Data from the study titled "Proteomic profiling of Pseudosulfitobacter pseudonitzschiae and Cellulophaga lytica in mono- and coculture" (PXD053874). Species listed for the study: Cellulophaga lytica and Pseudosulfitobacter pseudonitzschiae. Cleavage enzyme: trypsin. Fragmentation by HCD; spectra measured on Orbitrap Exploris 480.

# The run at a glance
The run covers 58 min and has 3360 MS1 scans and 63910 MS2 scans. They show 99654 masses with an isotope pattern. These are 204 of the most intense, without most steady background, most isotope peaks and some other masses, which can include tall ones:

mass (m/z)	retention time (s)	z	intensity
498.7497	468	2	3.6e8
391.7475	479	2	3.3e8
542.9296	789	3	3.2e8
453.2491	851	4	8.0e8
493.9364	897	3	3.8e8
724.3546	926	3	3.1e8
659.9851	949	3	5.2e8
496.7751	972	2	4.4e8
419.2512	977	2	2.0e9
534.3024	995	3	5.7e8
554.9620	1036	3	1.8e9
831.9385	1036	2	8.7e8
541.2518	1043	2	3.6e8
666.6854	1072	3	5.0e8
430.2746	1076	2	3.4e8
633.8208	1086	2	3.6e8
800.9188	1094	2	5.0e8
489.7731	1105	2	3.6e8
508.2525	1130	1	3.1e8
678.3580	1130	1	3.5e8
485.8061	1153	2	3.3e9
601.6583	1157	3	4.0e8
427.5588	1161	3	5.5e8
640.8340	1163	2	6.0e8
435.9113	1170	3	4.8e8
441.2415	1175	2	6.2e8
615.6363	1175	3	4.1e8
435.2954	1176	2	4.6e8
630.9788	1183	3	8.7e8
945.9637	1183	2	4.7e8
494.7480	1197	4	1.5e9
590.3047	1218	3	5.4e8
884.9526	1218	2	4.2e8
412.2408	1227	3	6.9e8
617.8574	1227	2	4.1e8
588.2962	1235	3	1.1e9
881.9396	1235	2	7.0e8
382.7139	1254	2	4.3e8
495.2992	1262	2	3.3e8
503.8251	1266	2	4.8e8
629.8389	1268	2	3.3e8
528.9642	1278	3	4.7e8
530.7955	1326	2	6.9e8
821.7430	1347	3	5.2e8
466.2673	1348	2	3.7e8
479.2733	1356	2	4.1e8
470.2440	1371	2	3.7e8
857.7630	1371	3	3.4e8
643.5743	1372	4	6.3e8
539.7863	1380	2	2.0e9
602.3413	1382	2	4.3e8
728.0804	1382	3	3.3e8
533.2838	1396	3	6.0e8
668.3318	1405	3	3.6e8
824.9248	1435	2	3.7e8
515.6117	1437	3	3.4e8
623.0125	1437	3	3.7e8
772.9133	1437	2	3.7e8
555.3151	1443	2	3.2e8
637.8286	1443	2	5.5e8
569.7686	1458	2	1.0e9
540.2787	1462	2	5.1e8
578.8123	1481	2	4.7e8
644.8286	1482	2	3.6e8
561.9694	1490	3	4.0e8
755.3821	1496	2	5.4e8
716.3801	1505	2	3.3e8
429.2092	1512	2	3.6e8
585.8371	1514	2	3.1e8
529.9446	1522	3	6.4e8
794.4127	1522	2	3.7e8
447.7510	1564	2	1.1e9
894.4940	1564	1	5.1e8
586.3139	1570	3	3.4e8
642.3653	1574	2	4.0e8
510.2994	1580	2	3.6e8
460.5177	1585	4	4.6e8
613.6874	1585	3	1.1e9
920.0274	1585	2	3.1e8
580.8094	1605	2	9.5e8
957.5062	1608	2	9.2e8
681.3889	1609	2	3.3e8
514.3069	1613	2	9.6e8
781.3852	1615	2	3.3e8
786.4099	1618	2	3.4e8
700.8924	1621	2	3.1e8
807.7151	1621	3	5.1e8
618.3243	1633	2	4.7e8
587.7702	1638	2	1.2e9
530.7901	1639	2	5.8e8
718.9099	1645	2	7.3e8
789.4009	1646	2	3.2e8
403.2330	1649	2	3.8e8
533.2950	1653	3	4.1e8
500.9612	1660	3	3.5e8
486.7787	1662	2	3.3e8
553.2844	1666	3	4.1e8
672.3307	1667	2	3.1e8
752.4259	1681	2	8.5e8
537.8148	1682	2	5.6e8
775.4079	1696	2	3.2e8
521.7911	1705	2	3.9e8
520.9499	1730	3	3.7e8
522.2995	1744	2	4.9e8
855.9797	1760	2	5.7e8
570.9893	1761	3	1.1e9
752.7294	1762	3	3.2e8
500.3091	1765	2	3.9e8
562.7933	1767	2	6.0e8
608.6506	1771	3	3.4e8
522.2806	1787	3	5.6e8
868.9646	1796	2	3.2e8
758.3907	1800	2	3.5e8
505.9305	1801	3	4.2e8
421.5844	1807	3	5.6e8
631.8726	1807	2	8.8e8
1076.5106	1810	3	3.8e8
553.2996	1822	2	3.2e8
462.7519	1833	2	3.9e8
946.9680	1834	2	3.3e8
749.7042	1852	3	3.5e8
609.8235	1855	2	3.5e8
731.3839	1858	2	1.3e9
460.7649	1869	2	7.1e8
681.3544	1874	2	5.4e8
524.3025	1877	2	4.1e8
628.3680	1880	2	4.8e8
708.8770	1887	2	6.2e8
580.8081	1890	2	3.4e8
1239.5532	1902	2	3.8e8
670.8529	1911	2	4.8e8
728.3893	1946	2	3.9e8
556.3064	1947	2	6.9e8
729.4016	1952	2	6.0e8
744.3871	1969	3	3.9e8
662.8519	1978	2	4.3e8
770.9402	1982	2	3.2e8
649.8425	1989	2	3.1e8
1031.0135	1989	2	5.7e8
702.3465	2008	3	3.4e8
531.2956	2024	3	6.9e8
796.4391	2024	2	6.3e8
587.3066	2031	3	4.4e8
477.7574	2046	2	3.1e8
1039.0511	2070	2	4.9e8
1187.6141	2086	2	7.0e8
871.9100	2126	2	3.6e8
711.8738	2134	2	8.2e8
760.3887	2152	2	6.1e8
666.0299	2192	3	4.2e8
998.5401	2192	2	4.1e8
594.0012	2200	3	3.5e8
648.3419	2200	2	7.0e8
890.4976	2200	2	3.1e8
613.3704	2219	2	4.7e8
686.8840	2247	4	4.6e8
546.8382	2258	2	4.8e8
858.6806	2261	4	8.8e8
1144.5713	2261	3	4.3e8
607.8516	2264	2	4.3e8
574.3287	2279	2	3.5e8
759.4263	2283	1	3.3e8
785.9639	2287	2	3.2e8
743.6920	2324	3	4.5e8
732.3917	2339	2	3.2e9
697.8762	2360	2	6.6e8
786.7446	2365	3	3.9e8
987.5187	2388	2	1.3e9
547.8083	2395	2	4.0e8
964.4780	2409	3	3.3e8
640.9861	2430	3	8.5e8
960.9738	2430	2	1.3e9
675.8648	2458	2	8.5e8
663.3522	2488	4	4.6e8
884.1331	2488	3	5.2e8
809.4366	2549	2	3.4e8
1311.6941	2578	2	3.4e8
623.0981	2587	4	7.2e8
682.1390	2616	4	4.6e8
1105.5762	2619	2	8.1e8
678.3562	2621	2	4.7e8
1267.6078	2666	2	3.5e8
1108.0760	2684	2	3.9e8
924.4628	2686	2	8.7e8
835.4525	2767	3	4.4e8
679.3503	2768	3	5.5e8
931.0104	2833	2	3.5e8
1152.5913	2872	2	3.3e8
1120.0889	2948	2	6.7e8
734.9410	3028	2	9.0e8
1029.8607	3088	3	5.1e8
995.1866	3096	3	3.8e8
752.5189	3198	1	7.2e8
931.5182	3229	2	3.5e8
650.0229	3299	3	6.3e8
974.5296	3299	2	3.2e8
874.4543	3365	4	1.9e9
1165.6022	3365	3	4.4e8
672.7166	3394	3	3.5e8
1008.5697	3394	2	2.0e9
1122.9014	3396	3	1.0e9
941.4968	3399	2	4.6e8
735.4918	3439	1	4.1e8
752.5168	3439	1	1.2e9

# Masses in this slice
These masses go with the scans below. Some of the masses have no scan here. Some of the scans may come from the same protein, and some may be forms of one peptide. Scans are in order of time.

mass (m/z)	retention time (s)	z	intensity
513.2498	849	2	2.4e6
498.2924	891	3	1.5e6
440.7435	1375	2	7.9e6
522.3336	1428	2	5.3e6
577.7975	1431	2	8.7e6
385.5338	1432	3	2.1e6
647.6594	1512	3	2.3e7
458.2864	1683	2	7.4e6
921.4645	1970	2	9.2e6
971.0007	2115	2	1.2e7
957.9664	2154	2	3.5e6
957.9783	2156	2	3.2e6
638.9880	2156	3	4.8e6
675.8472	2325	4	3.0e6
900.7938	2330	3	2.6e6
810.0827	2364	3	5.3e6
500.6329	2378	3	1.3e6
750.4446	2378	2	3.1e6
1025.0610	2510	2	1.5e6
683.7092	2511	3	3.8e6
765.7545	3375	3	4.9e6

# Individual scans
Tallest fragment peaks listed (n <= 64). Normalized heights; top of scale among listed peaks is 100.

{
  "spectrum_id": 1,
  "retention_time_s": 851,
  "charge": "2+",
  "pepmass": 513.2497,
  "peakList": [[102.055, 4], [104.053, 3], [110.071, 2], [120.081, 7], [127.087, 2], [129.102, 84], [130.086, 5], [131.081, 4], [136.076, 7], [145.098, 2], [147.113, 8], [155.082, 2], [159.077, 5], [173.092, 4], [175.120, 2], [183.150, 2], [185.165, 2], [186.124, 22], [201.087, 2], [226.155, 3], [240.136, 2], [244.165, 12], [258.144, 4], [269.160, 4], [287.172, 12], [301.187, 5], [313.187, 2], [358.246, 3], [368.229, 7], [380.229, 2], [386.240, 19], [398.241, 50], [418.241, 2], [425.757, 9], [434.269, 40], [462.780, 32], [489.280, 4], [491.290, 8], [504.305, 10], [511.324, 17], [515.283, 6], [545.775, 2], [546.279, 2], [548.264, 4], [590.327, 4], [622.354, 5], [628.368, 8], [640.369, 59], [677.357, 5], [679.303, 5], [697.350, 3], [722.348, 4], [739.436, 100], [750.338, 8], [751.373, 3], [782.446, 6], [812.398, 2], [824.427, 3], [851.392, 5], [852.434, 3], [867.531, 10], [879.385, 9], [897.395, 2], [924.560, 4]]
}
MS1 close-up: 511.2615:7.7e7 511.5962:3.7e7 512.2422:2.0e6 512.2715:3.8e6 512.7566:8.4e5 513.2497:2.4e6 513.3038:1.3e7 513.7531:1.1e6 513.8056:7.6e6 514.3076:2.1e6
Match: RYPMMAEK (moderate, 70%)
Protein: DNA polymerase III subunit delta (Celly_2777, F0RB17), if the peptide is right
Marked peaks: y1-H2O = 129.102, b7 = 879.385, b6 = 750.338, y1 = 147.113, imm. Y = 136.076, b5 = 679.303, a7 = 851.392, y1-NH3 = 130.086, b4 = 548.264, imm. E = 102.055, y2-H2O = 258.144, a6 = 722.348, imm. M = 104.053
Apparently also in the isolation window: TGKVELPGPK (2+, m/z 513.30): b2 = 159.077, y2 = 244.165, b3 = 287.172, y3 = 301.187, b4 = 386.240, y4 = 398.241, y5 = 511.324, b5 = 515.283, b6 = 628.368, y6 = 640.369, y7 = 739.436, y8 = 867.531

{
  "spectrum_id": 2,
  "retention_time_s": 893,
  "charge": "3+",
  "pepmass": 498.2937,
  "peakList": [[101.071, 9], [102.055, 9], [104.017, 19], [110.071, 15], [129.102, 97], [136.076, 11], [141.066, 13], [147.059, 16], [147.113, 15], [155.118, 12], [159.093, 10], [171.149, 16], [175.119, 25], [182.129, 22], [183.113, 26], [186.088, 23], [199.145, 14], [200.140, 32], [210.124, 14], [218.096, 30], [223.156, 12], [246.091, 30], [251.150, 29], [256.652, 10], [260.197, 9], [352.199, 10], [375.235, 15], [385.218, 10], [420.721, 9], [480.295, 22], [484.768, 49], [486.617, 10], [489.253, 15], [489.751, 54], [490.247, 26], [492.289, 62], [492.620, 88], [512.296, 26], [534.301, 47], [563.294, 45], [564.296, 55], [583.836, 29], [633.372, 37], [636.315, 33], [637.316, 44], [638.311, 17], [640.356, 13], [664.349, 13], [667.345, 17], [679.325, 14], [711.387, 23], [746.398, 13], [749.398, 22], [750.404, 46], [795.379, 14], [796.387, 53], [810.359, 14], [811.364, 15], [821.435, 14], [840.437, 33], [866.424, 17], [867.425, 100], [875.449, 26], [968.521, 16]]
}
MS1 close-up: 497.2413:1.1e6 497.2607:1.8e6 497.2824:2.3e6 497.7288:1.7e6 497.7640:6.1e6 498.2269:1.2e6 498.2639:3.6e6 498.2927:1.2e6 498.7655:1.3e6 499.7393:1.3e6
Match: QVVVVKEAQHLSR (very strong, 99%)
Protein: DNA polymerase III subunit delta (Celly_2777, F0RB17)
Marked peaks: p-NH3+++ = 492.620, p-H2O+++ = 492.289, y8++ = 484.768, y9++ = 534.301, y11++ = 633.372, y7 = 840.437, a2 = 200.140, y10++ = 583.836, y4 = 512.296, y1 = 175.119, y6 = 711.387, y8 = 968.521, y3 = 375.235, imm. H = 110.071, b2-H2O = 210.124, y5 = 640.356, y4++ = 256.652, imm. E = 102.055, y7++ = 420.721, a1 = 101.071

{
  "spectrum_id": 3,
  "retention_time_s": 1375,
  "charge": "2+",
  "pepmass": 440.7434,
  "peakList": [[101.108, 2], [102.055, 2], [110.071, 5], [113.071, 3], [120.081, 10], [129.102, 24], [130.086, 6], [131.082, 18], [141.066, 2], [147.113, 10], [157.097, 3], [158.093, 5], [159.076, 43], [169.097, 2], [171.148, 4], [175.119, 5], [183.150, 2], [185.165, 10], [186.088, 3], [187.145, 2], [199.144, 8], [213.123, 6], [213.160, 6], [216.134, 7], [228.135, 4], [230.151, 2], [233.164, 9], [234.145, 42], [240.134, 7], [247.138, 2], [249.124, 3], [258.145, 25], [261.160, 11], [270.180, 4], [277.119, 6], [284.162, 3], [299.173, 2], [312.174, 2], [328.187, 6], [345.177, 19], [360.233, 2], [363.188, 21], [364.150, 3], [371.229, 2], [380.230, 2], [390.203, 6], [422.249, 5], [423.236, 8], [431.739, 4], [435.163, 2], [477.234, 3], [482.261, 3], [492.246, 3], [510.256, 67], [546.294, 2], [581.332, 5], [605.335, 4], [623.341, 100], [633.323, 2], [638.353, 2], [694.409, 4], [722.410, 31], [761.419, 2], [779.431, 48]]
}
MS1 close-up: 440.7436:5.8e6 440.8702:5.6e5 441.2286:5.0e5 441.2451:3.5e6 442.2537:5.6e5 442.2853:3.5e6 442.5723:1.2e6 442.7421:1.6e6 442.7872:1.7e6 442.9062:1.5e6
Match: TGVLFESK (very strong, 99%)
Protein: DNA polymerase III subunit delta (Celly_2777, F0RB17)
Marked peaks: y5 = 623.341, y4 = 510.256, y7 = 779.431, b2 = 159.076, y2 = 234.145, y6 = 722.410, b3 = 258.145, y1-H2O = 129.102, y3 = 363.188, y3-H2O = 345.177, a2 = 131.082, internal LF = 261.160, internal VL-CO = 185.165, imm. F = 120.081, y1 = 147.113, internal LF-CO = 233.164, b3-H2O = 240.134, y2-H2O = 216.134, internal VL = 213.160, y1-NH3 = 130.086, internal LFE = 390.203, internal FE = 277.119, p-H2O++ = 431.739, y5-H2O = 605.335, internal GVL = 270.180, internal FE-CO = 249.124, internal FES = 364.150, y4-H2O = 492.246, internal GV = 157.097, internal LFES = 477.234, b2-H2O = 141.066, b4 = 371.229, a3 = 230.151, y5++ = 312.174, y7-H2O = 761.419, imm. K = 101.108, imm. E = 102.055

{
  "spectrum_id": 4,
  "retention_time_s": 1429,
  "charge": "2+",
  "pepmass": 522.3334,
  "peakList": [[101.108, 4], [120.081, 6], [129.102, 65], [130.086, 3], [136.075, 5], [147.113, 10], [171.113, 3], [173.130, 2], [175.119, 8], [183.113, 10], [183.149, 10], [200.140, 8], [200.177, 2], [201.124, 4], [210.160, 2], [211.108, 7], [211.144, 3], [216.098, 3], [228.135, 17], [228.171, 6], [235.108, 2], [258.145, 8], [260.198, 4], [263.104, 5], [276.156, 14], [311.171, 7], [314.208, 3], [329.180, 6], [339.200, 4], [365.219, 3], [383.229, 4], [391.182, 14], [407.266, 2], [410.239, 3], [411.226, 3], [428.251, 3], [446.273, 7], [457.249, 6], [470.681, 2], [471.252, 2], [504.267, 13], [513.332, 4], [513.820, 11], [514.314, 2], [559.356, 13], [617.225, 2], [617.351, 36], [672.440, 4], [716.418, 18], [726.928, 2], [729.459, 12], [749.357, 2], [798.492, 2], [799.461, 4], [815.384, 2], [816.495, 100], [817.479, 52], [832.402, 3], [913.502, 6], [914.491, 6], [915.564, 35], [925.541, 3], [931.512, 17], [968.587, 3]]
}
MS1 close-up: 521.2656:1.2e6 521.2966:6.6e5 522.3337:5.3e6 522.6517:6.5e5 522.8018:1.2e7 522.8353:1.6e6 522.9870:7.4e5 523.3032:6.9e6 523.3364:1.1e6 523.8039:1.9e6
Match: KVSGIISALR (very strong, 99%)
Protein: DNA polymerase III subunit delta (Celly_2777, F0RB17)
Marked peaks: y8 = 816.495, y9 = 915.564, y5 = 559.356, y7 = 729.459, p-NH3++ = 513.820, internal SGI = 258.145, y1 = 175.119, y4 = 446.273, b2 = 228.171, p-H2O++ = 513.332, y6 = 672.440, y8-NH3 = 799.461, a1 = 101.108, internal IIS = 314.208, b2-NH3 = 211.144, b2-H2O = 210.160, a2 = 200.177

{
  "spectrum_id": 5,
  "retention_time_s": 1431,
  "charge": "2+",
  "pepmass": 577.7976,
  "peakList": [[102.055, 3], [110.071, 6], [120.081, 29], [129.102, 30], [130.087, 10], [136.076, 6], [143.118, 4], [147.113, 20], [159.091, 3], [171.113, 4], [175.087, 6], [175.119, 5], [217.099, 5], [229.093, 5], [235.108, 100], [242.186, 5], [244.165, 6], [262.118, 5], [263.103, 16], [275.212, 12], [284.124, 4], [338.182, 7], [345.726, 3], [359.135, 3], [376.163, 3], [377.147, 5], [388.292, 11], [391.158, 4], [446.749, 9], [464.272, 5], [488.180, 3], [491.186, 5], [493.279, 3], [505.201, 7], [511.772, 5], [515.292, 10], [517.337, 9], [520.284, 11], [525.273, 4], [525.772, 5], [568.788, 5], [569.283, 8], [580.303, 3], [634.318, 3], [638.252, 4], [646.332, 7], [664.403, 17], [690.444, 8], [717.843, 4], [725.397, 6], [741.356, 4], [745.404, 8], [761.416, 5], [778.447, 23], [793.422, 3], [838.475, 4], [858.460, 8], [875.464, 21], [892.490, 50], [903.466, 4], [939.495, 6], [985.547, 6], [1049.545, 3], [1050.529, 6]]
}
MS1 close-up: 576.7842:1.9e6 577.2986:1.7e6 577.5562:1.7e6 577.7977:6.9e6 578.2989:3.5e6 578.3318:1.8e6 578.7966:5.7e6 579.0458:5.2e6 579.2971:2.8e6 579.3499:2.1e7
Match: DFNNFELKK (very strong, 99%)
Protein: DNA polymerase III subunit delta (Celly_2777, F0RB17)
Marked peaks: a2 = 235.108, y7 = 892.490, y1-H2O = 129.102, imm. F = 120.081, y6 = 778.447, y7-NH3 = 875.464, y1 = 147.113, y5 = 664.403, b2 = 263.103, y2 = 275.212, y8++ = 520.284, y3 = 388.292, y1-NH3 = 130.087, y7++ = 446.749, y4 = 517.337, p-NH3++ = 569.283, internal NNFE = 505.201, internal LK = 242.186, internal FN = 262.118, y6-NH3 = 761.416, y8-NH3++ = 511.772, p-H2O++ = 568.788, b4 = 491.186, b3 = 377.147, internal NN = 229.093, b5 = 638.252, b3-H2O = 359.135, imm. E = 102.055, internal FNN = 376.163

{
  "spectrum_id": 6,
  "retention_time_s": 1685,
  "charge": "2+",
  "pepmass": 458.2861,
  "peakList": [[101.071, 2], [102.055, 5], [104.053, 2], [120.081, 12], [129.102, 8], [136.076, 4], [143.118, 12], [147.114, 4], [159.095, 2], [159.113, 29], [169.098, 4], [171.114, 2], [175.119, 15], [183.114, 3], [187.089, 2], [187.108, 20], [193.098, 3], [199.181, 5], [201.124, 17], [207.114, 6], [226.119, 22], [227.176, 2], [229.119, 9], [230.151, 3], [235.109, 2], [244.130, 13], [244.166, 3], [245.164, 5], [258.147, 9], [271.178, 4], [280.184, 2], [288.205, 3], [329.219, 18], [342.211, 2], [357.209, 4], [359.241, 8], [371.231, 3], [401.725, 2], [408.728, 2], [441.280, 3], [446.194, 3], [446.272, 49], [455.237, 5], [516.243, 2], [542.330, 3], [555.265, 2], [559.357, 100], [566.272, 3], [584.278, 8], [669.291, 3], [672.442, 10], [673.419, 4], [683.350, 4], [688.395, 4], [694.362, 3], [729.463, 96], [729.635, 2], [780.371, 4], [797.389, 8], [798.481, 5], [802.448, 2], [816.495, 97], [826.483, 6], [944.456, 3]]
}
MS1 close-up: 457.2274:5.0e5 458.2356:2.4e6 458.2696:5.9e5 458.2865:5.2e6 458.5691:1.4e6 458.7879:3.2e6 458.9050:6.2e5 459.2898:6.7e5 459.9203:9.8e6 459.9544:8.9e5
Compared with scan 4, the neutral mass is about 128.09 Da lighter. Recurring here: scan 4's y1, y4, y5, y6, y7 and y8.
Match: VSGIISALR (very strong, 99%)
Protein: DNA polymerase III subunit delta (Celly_2777, F0RB17)
Marked peaks: y5 = 559.357, y8 = 816.495, y7 = 729.463, y4 = 446.272, a2 = 159.113, b3-H2O = 226.119, b2 = 187.108, internal IS = 201.124, y1 = 175.119, b3 = 244.130, internal GI-CO = 143.118, y6 = 672.442, internal SGI = 258.147, y3 = 359.241, y8-H2O = 798.481, internal II-CO = 199.181, y2-NH3 = 271.178, b2-H2O = 169.098, internal IS-H2O = 183.114, y2 = 288.205, internal SGII = 371.231, y5-NH3 = 542.330, internal GI = 171.114, y5++ = 280.184, internal II = 227.176, y3-NH3 = 342.211

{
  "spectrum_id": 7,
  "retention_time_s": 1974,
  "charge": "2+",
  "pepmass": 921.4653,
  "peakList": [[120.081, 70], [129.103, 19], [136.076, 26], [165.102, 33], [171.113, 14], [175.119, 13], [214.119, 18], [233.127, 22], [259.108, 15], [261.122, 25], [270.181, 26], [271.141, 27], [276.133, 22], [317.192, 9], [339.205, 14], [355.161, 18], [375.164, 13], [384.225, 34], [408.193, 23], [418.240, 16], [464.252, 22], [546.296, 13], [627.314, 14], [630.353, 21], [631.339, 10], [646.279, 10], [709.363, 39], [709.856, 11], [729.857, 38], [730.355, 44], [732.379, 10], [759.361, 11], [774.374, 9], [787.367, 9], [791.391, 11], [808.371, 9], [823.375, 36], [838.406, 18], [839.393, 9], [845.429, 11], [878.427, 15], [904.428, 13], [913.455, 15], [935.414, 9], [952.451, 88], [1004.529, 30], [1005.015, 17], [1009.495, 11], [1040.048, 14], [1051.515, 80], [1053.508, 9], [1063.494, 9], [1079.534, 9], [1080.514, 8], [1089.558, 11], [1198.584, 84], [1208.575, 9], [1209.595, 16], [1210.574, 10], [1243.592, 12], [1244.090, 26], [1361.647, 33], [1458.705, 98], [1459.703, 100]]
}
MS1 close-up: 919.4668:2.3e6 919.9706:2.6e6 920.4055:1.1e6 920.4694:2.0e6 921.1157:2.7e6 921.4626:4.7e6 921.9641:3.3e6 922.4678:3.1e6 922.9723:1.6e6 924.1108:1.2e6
Match: LGVNPYFVNEYQTAAR (very strong, 99%)
Protein: DNA polymerase III subunit delta (Celly_2777, F0RB17)
Marked peaks: y12 iso1 = 1459.703, y12 = 1458.705, y8 = 952.451, y10 = 1198.584, y9 = 1051.515, imm. F = 120.081, y12++ iso1 = 730.355, y6 = 709.363, y12++ = 729.857, b4 = 384.225, y11 = 1361.647, b9 = 1004.529, internal GVN = 271.141, imm. Y = 136.076, b3 = 270.181, internal PY = 261.122, internal PYF = 408.193, b5-NH3 = 464.252, internal PY-CO = 233.127, internal VN = 214.119, y7 = 838.406, y4 = 418.240, b2 = 171.113, b6-NH3 = 627.314, y1 = 175.119, internal NPY = 375.164, y5 = 546.296, y3 = 317.192, b7-NH3 = 774.374, y8-NH3 = 935.414

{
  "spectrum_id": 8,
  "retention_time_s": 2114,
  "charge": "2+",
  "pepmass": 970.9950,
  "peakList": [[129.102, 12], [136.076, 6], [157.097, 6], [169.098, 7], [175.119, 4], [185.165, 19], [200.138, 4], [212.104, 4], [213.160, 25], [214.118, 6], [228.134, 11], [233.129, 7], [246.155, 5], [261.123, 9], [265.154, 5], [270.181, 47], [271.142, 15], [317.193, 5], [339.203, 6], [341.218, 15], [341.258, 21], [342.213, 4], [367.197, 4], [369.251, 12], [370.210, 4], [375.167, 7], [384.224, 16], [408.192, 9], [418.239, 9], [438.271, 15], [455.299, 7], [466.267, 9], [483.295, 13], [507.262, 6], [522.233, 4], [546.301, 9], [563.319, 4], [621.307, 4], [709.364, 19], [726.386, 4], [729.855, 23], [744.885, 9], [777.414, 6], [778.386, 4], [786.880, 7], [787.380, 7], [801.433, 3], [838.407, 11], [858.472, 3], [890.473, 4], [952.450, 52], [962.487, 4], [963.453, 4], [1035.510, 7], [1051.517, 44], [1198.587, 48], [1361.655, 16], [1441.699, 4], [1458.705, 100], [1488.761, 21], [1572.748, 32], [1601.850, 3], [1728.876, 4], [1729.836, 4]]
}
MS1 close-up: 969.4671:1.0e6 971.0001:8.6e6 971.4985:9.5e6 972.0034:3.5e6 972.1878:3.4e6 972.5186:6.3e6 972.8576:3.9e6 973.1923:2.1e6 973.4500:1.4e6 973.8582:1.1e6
Against scan 7, the neutral mass is about 99.06 Da heavier. The peaks in common include scan 7's y6, y7, y8, y9, y10, y11, y12 and y12++. Shifted by that mass: scan 7's b4 to 483.295 (b5 here).
Match: VLGVNPYFVNEYQTAAR (very strong, 99%)
Protein: DNA polymerase III subunit delta (Celly_2777, F0RB17)
Marked peaks: y12 = 1458.705, y8 = 952.450, y10 = 1198.587, b3 = 270.181, y9 = 1051.517, y13 = 1572.748, b2 = 213.160, y12++ = 729.855, y6 = 709.364, a2 = 185.165, internal LGVN = 384.224, y11 = 1361.655, internal GVN = 271.142, b5 = 483.295, internal GV-CO = 129.102, b4 = 369.251, y7 = 838.407, y5 = 546.301, y4 = 418.239, internal PY = 261.123, internal PYF = 408.192, b5-NH3 = 466.267, a5 = 455.299, y13++ iso1 = 787.380, internal NPY = 375.167, internal PY-CO = 233.129, y13++ = 786.880, internal GV = 157.097, imm. Y = 136.076, internal PYFV = 507.262, internal VN = 214.118, y3 = 317.193, y2 = 246.155, b7-NH3 = 726.386, p-NH3++ = 962.487, internal PYFVN = 621.307, y1 = 175.119, internal NPYF = 522.233, b6-NH3 = 563.319, internal NP = 212.104, b8 = 890.473

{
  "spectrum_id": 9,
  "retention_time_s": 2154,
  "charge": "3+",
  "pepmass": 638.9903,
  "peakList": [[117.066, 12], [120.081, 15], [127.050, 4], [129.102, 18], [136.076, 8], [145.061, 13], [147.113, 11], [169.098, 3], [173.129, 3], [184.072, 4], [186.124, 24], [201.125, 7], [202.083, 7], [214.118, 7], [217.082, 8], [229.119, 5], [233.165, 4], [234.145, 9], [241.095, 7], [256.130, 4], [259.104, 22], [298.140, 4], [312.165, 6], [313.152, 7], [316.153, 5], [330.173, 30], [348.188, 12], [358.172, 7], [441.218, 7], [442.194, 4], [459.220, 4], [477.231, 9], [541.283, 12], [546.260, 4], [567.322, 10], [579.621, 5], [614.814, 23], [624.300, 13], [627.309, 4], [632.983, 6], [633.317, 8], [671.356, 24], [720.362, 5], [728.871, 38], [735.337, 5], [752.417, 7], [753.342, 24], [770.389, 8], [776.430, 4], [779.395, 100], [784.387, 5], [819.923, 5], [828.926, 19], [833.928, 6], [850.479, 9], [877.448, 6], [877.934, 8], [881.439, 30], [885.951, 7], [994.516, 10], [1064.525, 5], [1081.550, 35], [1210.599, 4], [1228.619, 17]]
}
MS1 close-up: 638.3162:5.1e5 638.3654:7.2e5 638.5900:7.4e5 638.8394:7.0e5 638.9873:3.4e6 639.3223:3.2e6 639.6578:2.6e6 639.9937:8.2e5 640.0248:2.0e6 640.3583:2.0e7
Match: GSNVTDLFSIKEFENSK (very strong, 99%)
Protein: DUF4836 family protein (Celly_1263, F0RGR2)
Marked peaks: y13++ = 779.395, y12++ = 728.871, y9 = 1081.550, y7 = 881.439, y11++ = 671.356, internal NV-CO = 186.124, y6 = 753.342, y10++ = 614.814, b3 = 259.104, y14++ = 828.926, y1-H2O = 129.102, y10 = 1228.619, imm. F = 120.081, b2 = 145.061, y5 = 624.300, y3 = 348.188, a2 = 117.066, y9++ = 541.283, y1 = 147.113, y8 = 994.516, y2 = 234.145, y4 = 477.231, internal TD = 217.082, y13-H2O++ = 770.389, p-NH3+++ = 633.317, y7++ = 441.218, b3-H2O = 241.095, b4 = 358.172, internal SN = 202.083, internal NV = 214.118, internal VT = 201.125, y15++ = 885.951, p-H2O+++ = 632.983, y6-H2O = 735.337, y9-NH3 = 1064.525, y12-NH3++ = 720.362, b14++ = 784.387, y14-H2O++ = 819.923, internal DL = 229.119, internal VTD = 316.153, b2-H2O = 127.050, internal VTD-H2O = 298.140, internal SN-H2O = 184.072, b5 = 459.220, b5-NH3 = 442.194, internal VT-CO = 173.129

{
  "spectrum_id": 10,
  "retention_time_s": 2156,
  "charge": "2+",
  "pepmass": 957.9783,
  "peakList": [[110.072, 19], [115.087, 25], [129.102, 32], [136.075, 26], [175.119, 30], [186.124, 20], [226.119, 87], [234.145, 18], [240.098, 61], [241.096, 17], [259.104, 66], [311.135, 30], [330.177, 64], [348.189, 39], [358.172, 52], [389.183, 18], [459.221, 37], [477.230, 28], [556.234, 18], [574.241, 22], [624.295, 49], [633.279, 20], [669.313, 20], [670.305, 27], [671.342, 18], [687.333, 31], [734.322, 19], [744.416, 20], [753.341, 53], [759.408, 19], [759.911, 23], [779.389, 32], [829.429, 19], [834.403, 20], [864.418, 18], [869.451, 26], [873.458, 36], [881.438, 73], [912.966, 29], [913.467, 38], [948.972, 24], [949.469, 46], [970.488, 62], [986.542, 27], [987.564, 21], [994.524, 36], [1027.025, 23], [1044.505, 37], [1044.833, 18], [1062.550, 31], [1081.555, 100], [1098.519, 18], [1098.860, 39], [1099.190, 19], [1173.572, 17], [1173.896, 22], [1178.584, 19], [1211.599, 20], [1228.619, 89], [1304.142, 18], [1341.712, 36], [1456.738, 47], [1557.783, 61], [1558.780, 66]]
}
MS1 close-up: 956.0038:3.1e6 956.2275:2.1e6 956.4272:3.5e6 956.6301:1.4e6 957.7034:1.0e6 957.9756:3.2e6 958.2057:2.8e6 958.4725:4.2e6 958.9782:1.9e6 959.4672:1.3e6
The same neutral mass as scan 9, in a different charge state and at about the same time. Recurring here: that scan's y4, y5, y6, y7, y8, y9, y10 and y13++.
Match: GSNVTDLFSIKEFENSK (very strong, 99%)
Protein: DUF4836 family protein (Celly_1263, F0RGR2)
Marked peaks: y9 = 1081.555, y10 = 1228.619, y7 = 881.438, y13 iso1 = 1558.780, b3 = 259.104, y3-H2O = 330.177, y13 = 1557.783, y6 = 753.341, b4 = 358.172, y5 = 624.295, y12 = 1456.738, p-NH3++ = 949.469, y3 = 348.189, b5 = 459.221, y8 = 994.524, y11 = 1341.712, y1-H2O = 129.102, y13++ = 779.389, b7 = 687.333, y4 = 477.230, b7-NH3 = 670.305, p-H2O++ = 948.972, b6 = 574.241, y10-NH3 = 1211.599, b7-H2O = 669.313, b8 = 834.403, y7-NH3 = 864.418, y2 = 234.145, b6-H2O = 556.234, b3-H2O = 241.096

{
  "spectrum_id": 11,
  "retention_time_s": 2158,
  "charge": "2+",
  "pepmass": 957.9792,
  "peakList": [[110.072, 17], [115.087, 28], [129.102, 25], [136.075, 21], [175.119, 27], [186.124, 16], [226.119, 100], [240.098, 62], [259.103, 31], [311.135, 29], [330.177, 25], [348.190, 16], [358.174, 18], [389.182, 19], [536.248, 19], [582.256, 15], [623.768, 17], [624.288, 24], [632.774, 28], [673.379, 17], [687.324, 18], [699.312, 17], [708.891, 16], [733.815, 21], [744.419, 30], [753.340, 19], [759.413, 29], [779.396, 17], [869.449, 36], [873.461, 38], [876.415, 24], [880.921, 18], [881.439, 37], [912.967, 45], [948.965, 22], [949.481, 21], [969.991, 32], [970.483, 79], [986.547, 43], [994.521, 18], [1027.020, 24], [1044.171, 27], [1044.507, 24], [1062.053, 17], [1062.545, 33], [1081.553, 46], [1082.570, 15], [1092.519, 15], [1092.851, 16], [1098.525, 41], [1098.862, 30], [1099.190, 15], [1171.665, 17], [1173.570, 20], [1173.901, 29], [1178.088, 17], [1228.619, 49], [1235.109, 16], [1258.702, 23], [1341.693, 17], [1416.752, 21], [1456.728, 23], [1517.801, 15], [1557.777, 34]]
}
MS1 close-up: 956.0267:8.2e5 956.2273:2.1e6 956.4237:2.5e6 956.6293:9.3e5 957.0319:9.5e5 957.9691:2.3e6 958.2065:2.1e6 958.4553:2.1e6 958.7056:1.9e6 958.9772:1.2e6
Same precursor as scan 10 and at about the same time. The peaks in common include that scan's y7, y8, y9, y10, y11, y12, y13 and y13++.
Match: GSNVTDLFSIKEFENSK (very strong, 99%)
Protein: DUF4836 family protein (Celly_1263, F0RGR2)
Marked peaks: y10 = 1228.619, y9 = 1081.553, y7 = 881.439, y13 = 1557.777, b3 = 259.103, y3-H2O = 330.177, y1-H2O = 129.102, y5 = 624.288, b16-NH3++ = 876.415, y12 = 1456.728, p-H2O++ = 948.965, y6 = 753.340, y8 = 994.521, b4 = 358.174, b7 = 687.324, y11 = 1341.693, y13++ = 779.396, y3 = 348.190

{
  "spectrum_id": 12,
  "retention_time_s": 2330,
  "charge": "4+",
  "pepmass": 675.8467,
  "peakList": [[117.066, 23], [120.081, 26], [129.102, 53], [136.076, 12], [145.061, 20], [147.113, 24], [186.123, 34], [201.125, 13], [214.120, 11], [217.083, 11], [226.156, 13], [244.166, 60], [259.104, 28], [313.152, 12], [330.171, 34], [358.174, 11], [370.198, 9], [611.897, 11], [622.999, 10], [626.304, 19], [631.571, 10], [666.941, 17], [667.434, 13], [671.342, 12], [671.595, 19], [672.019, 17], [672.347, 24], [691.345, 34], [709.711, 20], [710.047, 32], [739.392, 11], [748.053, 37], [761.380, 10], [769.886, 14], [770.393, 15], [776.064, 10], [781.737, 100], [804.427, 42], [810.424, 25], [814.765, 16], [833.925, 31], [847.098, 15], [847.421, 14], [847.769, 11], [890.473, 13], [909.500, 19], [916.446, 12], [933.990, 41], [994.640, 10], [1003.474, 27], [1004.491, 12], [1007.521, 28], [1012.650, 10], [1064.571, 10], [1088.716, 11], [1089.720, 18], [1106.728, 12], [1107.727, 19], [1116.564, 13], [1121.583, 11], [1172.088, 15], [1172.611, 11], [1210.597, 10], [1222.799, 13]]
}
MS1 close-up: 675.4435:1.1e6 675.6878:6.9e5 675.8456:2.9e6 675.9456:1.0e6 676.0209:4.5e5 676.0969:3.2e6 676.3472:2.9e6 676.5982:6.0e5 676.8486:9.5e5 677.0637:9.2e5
Relative to scan 9, the neutral mass is about 785.41 Da heavier. The peaks in common include scan 9's b2, b3, b4 and y1. Moved by the same mass, divided by the ion's charge: scan 9's y7++ to 833.925 (y14++ here), y9++ to 933.990 (y16++ here), y10++ to 1007.521 (y17++ here), y12++ to 1121.583 (y19++ here), y13++ to 1172.088 (y20++ here).
Match: GSNVTDLFSIKEFENSKIGQEMVK (very strong, 99%)
Protein: DUF4836 family protein (Celly_1263, F0RGR2)
Marked peaks: y20+++ = 781.737, y1-H2O = 129.102, y7 = 804.427, y16++ = 933.990, y19+++ = 748.053, internal NV-CO = 186.123, y6 = 691.345, y18+++ iso1 = 710.047, y14++ = 833.925, b3 = 259.104, y17++ = 1007.521, imm. F = 120.081, y1 = 147.113, y17+++ iso1 = 672.347, a2 = 117.066, y18+++ = 709.711, b2 = 145.061, p-NH3++++ = 671.595, y17+++ = 672.019, y21+++ = 814.765, y20++ = 1172.088, y13++ iso1 = 770.393, y13++ = 769.886, y10-NH3 = 1116.564, y15++ = 890.473, internal VT = 201.125, p-H2O++++ = 671.342, y19++ = 1121.583, b4 = 358.174, internal NV = 214.120, internal TD = 217.083, y13-NH3++ = 761.380, y16+++ = 622.999

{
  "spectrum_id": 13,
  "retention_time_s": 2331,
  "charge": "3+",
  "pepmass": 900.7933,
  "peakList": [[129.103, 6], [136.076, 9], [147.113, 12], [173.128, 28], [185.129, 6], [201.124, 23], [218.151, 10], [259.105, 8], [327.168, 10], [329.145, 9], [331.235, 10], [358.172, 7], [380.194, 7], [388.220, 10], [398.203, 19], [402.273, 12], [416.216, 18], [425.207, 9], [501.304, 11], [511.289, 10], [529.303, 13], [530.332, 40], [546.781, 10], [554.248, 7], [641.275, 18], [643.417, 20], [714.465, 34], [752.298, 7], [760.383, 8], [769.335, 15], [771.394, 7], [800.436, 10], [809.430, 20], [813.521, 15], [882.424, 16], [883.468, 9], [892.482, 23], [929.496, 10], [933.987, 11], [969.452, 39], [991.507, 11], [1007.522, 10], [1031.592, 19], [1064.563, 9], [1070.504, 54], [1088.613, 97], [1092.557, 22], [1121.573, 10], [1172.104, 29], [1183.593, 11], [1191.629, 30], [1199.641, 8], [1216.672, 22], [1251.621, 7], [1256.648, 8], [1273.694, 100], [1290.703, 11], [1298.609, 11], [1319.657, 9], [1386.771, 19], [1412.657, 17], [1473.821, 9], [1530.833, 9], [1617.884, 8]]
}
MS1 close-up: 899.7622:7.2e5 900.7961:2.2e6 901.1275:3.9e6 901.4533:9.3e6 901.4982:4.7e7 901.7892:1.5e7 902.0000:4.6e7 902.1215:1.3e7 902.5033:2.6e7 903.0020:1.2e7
The same neutral mass as scan 12, at another charge and at about the same time. The peaks in common include that scan's b3, b4, y1, y16++, y17++, y19++ and y20++.
Match: GSNVTDLFSIKEFENSKIGQEMVK (strong, 90%)
Protein: DUF4836 family protein (Celly_1263, F0RGR2)
Marked peaks: y20++ = 1172.104, y1 = 147.113, y16++ = 933.987, y19++ = 1121.573, y17++ = 1007.522, b3 = 259.105, b4 = 358.172, y1-H2O = 129.103
Apparently also in the isolation window: IASGSLGQGMSVAIGAALAK (2+, m/z 901.50): b2 = 185.129, y2 = 218.151, y3 = 331.235, y4 = 402.273, b5 = 416.216, b6 = 529.303, y6 = 530.332, y7 = 643.417, y9 = 813.521, y11 = 1031.592, y12 = 1088.613, y13 = 1216.672, y14 = 1273.694, y16 = 1473.821, y17 = 1530.833

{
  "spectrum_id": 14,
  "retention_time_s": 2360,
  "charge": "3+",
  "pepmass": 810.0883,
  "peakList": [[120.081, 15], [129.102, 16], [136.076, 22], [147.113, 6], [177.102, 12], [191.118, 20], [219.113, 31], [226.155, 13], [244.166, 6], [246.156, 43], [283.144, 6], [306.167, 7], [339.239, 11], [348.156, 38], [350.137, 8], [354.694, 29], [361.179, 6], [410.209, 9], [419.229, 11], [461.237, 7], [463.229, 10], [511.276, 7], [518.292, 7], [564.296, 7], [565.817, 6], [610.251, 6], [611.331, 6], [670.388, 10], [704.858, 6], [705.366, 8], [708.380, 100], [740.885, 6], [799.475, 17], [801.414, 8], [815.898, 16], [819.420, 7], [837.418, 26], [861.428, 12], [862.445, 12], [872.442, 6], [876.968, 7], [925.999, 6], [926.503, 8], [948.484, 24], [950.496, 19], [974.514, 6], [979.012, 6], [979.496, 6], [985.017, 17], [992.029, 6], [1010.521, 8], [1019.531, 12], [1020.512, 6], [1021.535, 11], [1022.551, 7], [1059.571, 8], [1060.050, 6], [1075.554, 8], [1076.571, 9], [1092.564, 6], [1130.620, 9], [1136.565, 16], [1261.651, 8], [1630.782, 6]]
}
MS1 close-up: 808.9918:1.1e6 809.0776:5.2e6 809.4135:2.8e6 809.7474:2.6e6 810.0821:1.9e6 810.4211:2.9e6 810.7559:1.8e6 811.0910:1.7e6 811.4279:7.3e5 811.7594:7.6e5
Match: GFNQMVLYGKDVTIDDIVSNAK picked at isotope +1 (strong, 85%)
Protein: DNA polymerase III subunit delta (Celly_2777, F0RB17)
Marked peaks: imm. Y = 136.076, y1-H2O = 129.102, imm. F = 120.081, y8 = 861.428, a2 = 177.102, y4 = 419.229, y10 = 1075.554, y15++ = 819.420, y5 = 518.292, y9 = 974.514, y1 = 147.113

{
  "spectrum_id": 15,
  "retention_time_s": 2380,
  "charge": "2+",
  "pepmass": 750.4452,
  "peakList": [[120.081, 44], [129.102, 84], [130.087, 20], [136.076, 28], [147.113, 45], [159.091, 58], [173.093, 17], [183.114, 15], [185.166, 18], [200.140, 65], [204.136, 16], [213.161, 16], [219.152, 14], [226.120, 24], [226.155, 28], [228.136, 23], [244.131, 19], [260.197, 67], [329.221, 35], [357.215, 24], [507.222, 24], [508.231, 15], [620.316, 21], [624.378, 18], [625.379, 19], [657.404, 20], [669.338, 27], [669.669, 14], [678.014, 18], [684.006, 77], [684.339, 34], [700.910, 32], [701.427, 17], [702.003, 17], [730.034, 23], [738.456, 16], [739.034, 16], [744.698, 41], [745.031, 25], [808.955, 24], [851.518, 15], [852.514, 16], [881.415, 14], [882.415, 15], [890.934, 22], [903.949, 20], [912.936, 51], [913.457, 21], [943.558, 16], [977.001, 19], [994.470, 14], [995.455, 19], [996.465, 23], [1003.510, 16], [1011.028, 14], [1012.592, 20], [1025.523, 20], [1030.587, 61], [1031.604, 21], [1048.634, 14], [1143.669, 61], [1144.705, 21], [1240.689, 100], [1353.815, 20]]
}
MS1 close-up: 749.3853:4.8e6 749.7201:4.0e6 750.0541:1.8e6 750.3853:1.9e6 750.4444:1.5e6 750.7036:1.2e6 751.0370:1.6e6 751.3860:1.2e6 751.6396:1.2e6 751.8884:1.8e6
Relative to scan 6, this peptide measures about 584.32 Da heavier. The peaks in common include scan 6's b3. Shifted by that mass: scan 6's y3 to 943.558 (y8 here), y4 to 1030.587 (y9 here), y5 to 1143.669 (y10 here).
Match: VSGIISALRDLDLK (very strong, 99%)
Protein: DNA polymerase III subunit delta (Celly_2777, F0RB17)
Marked peaks: b12 = 1240.689, y1-H2O = 129.102, y2 = 260.197, y9 = 1030.587, y10 = 1143.669, y1 = 147.113, a4 = 329.221, y13++ = 700.910, b4 = 357.215, b3-H2O = 226.120, y12++ = 657.404, y1-NH3 = 130.087, b10 = 1012.592, b3 = 244.131, y8 = 943.558

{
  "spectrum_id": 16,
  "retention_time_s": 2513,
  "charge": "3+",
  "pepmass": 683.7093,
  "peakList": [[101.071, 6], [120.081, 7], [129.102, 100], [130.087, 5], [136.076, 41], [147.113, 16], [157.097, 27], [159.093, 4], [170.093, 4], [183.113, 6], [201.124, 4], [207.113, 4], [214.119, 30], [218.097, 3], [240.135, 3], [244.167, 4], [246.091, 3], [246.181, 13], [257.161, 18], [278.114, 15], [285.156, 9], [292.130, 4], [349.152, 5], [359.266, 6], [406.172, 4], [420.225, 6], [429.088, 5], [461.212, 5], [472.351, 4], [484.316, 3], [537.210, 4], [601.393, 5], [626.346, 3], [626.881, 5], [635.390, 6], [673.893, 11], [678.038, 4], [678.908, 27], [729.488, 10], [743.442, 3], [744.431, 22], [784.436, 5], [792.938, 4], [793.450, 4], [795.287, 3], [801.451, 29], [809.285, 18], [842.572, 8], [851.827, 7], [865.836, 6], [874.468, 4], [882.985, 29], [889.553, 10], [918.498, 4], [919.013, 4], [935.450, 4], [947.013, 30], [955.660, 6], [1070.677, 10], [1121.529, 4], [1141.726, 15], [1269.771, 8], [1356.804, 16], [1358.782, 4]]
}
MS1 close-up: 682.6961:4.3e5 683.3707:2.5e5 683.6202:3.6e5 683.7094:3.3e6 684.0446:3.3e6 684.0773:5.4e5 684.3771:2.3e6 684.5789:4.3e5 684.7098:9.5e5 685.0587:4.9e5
Match: GVGAYNMSQADLLKELLVK (very strong, 99%)
Protein: DNA polymerase III subunit delta (Celly_2777, F0RB17)
Marked peaks: a2 = 129.102, imm. Y = 136.076, y17++ = 947.013, b3 = 214.119, y14++ = 801.451, y15++ = 882.985, b2 = 157.097, y12++ = 678.908, y13++ = 744.431, a4 = 257.161, y1 = 147.113, y12 = 1356.804, internal YN = 278.114, y10 = 1141.726, y2 = 246.181, y9 = 1070.677, y6 = 729.488, b4 = 285.156, y11 = 1269.771, y7 = 842.572, imm. Q = 101.071, y11++ = 635.390, y8 = 955.660, y3 = 359.266, internal AYN = 349.152, y1-NH3 = 130.087, y5 = 601.393, y11-NH3++ = 626.881, y4 = 472.351, y14-NH3++ = 792.938, p-NH3+++ = 678.038, internal GAYN = 406.172, internal GAY = 292.130, y15-NH3++ = 874.468, y16++ = 918.498, internal NM-CO = 218.097, internal NM = 246.091, internal LLKE = 484.316

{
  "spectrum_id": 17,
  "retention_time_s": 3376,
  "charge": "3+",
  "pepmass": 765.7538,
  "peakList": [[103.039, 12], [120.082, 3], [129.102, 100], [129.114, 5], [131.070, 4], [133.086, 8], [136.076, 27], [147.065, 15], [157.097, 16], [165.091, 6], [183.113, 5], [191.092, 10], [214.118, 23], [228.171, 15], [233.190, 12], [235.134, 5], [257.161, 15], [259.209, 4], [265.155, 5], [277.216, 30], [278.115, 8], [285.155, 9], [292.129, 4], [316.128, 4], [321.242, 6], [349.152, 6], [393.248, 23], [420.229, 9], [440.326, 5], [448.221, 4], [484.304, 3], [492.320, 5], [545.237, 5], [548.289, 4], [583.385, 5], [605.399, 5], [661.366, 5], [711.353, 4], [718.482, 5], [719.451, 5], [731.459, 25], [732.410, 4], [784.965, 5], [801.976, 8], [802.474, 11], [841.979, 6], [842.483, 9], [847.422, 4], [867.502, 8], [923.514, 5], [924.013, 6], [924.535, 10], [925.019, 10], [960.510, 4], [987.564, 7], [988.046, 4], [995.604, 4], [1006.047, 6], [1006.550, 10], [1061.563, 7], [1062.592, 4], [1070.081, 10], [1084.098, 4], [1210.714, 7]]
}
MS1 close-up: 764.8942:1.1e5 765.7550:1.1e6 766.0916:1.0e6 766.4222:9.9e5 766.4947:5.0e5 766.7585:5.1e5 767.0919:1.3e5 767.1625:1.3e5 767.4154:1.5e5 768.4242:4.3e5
Against scan 16, the neutral mass is about 246.13 Da heavier. The peaks in common include scan 16's b2, b3 and b4. Shifted by that mass, divided by the ion's charge: that scan's y1 to 393.248 (y3 here), y2 to 492.320 (y4 here), y3 to 605.399 (y5 here), y4 to 718.482 (y6 here), y12++ to 801.976 (y14++ here).
Match: GVGAYNMSQADLLKELLVKVF (very strong, 99%)
Protein: DNA polymerase III subunit delta (Celly_2777, F0RB17)
Marked peaks: a2 = 129.102, imm. Y = 136.076, y3 = 393.248, b3 = 214.118, b2 = 157.097, internal VK = 228.171, a4 = 257.161, y14++ iso1 = 802.474, y16++ = 924.535, y19++ = 1070.081, y17++ iso1 = 1006.550, b4 = 285.155, y14++ = 801.976, internal YN = 278.115, y15++ = 867.502, y19-NH3++ = 1061.563, y17++ = 1006.047, internal AYN = 349.152, y5 = 605.399, y2 = 265.155, internal LVKV = 440.326, b6-NH3 = 545.237, y4 = 492.320, y6 = 718.482, b5 = 448.221, internal GAY = 292.129, imm. F = 120.082

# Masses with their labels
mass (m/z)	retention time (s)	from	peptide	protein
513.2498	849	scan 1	RYPMMAEK (uncertain)	DNA polymerase III subunit delta (F0RB17), if the peptide is right
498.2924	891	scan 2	QVVVVKEAQHLSR	DNA polymerase III subunit delta (F0RB17)
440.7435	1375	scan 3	TGVLFESK	DNA polymerase III subunit delta (F0RB17)
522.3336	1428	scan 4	KVSGIISALR	DNA polymerase III subunit delta (F0RB17)
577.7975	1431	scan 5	DFNNFELKK	DNA polymerase III subunit delta (F0RB17)
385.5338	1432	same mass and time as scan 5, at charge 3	DFNNFELKK	DNA polymerase III subunit delta (F0RB17)
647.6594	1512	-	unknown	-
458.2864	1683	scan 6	VSGIISALR	DNA polymerase III subunit delta (F0RB17)
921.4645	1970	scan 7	LGVNPYFVNEYQTAAR	DNA polymerase III subunit delta (F0RB17)
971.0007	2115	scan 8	VLGVNPYFVNEYQTAAR	DNA polymerase III subunit delta (F0RB17)
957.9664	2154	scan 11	GSNVTDLFSIKEFENSK	DUF4836 family protein (F0RGR2)
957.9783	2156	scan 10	GSNVTDLFSIKEFENSK	DUF4836 family protein (F0RGR2)
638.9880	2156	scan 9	GSNVTDLFSIKEFENSK	DUF4836 family protein (F0RGR2)
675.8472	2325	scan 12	GSNVTDLFSIKEFENSKIGQEMVK	DUF4836 family protein (F0RGR2)
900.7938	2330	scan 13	GSNVTDLFSIKEFENSKIGQEMVK	DUF4836 family protein (F0RGR2)
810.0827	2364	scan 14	GFNQMVLYGKDVTIDDIVSNAK picked at isotope +1	DNA polymerase III subunit delta (F0RB17)
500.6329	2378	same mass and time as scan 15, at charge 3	VSGIISALRDLDLK	DNA polymerase III subunit delta (F0RB17)
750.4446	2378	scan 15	VSGIISALRDLDLK	DNA polymerase III subunit delta (F0RB17)
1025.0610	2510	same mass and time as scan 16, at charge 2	GVGAYNMSQADLLKELLVK	DNA polymerase III subunit delta (F0RB17)
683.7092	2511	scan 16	GVGAYNMSQADLLKELLVK	DNA polymerase III subunit delta (F0RB17)
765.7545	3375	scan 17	GVGAYNMSQADLLKELLVKVF	DNA polymerase III subunit delta (F0RB17)

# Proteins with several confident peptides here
- Scans 2, 3, 4, 5, 6, 7, 8, 14, 15, 16 and 17: 11 peptides of DNA polymerase III subunit delta (Celly_2777, F0RB17). These scans cover residues 48-69, 78-90, 130-137, 209-217, 274-290, 296-310 and 313-333 of its 333 residues. Scan 1 may belong here too.
- Scans 9, 10, 11, 12 and 13: 2 peptides of DUF4836 family protein (Celly_1263, F0RGR2). These scans cover residues 38-61 of its 646 residues.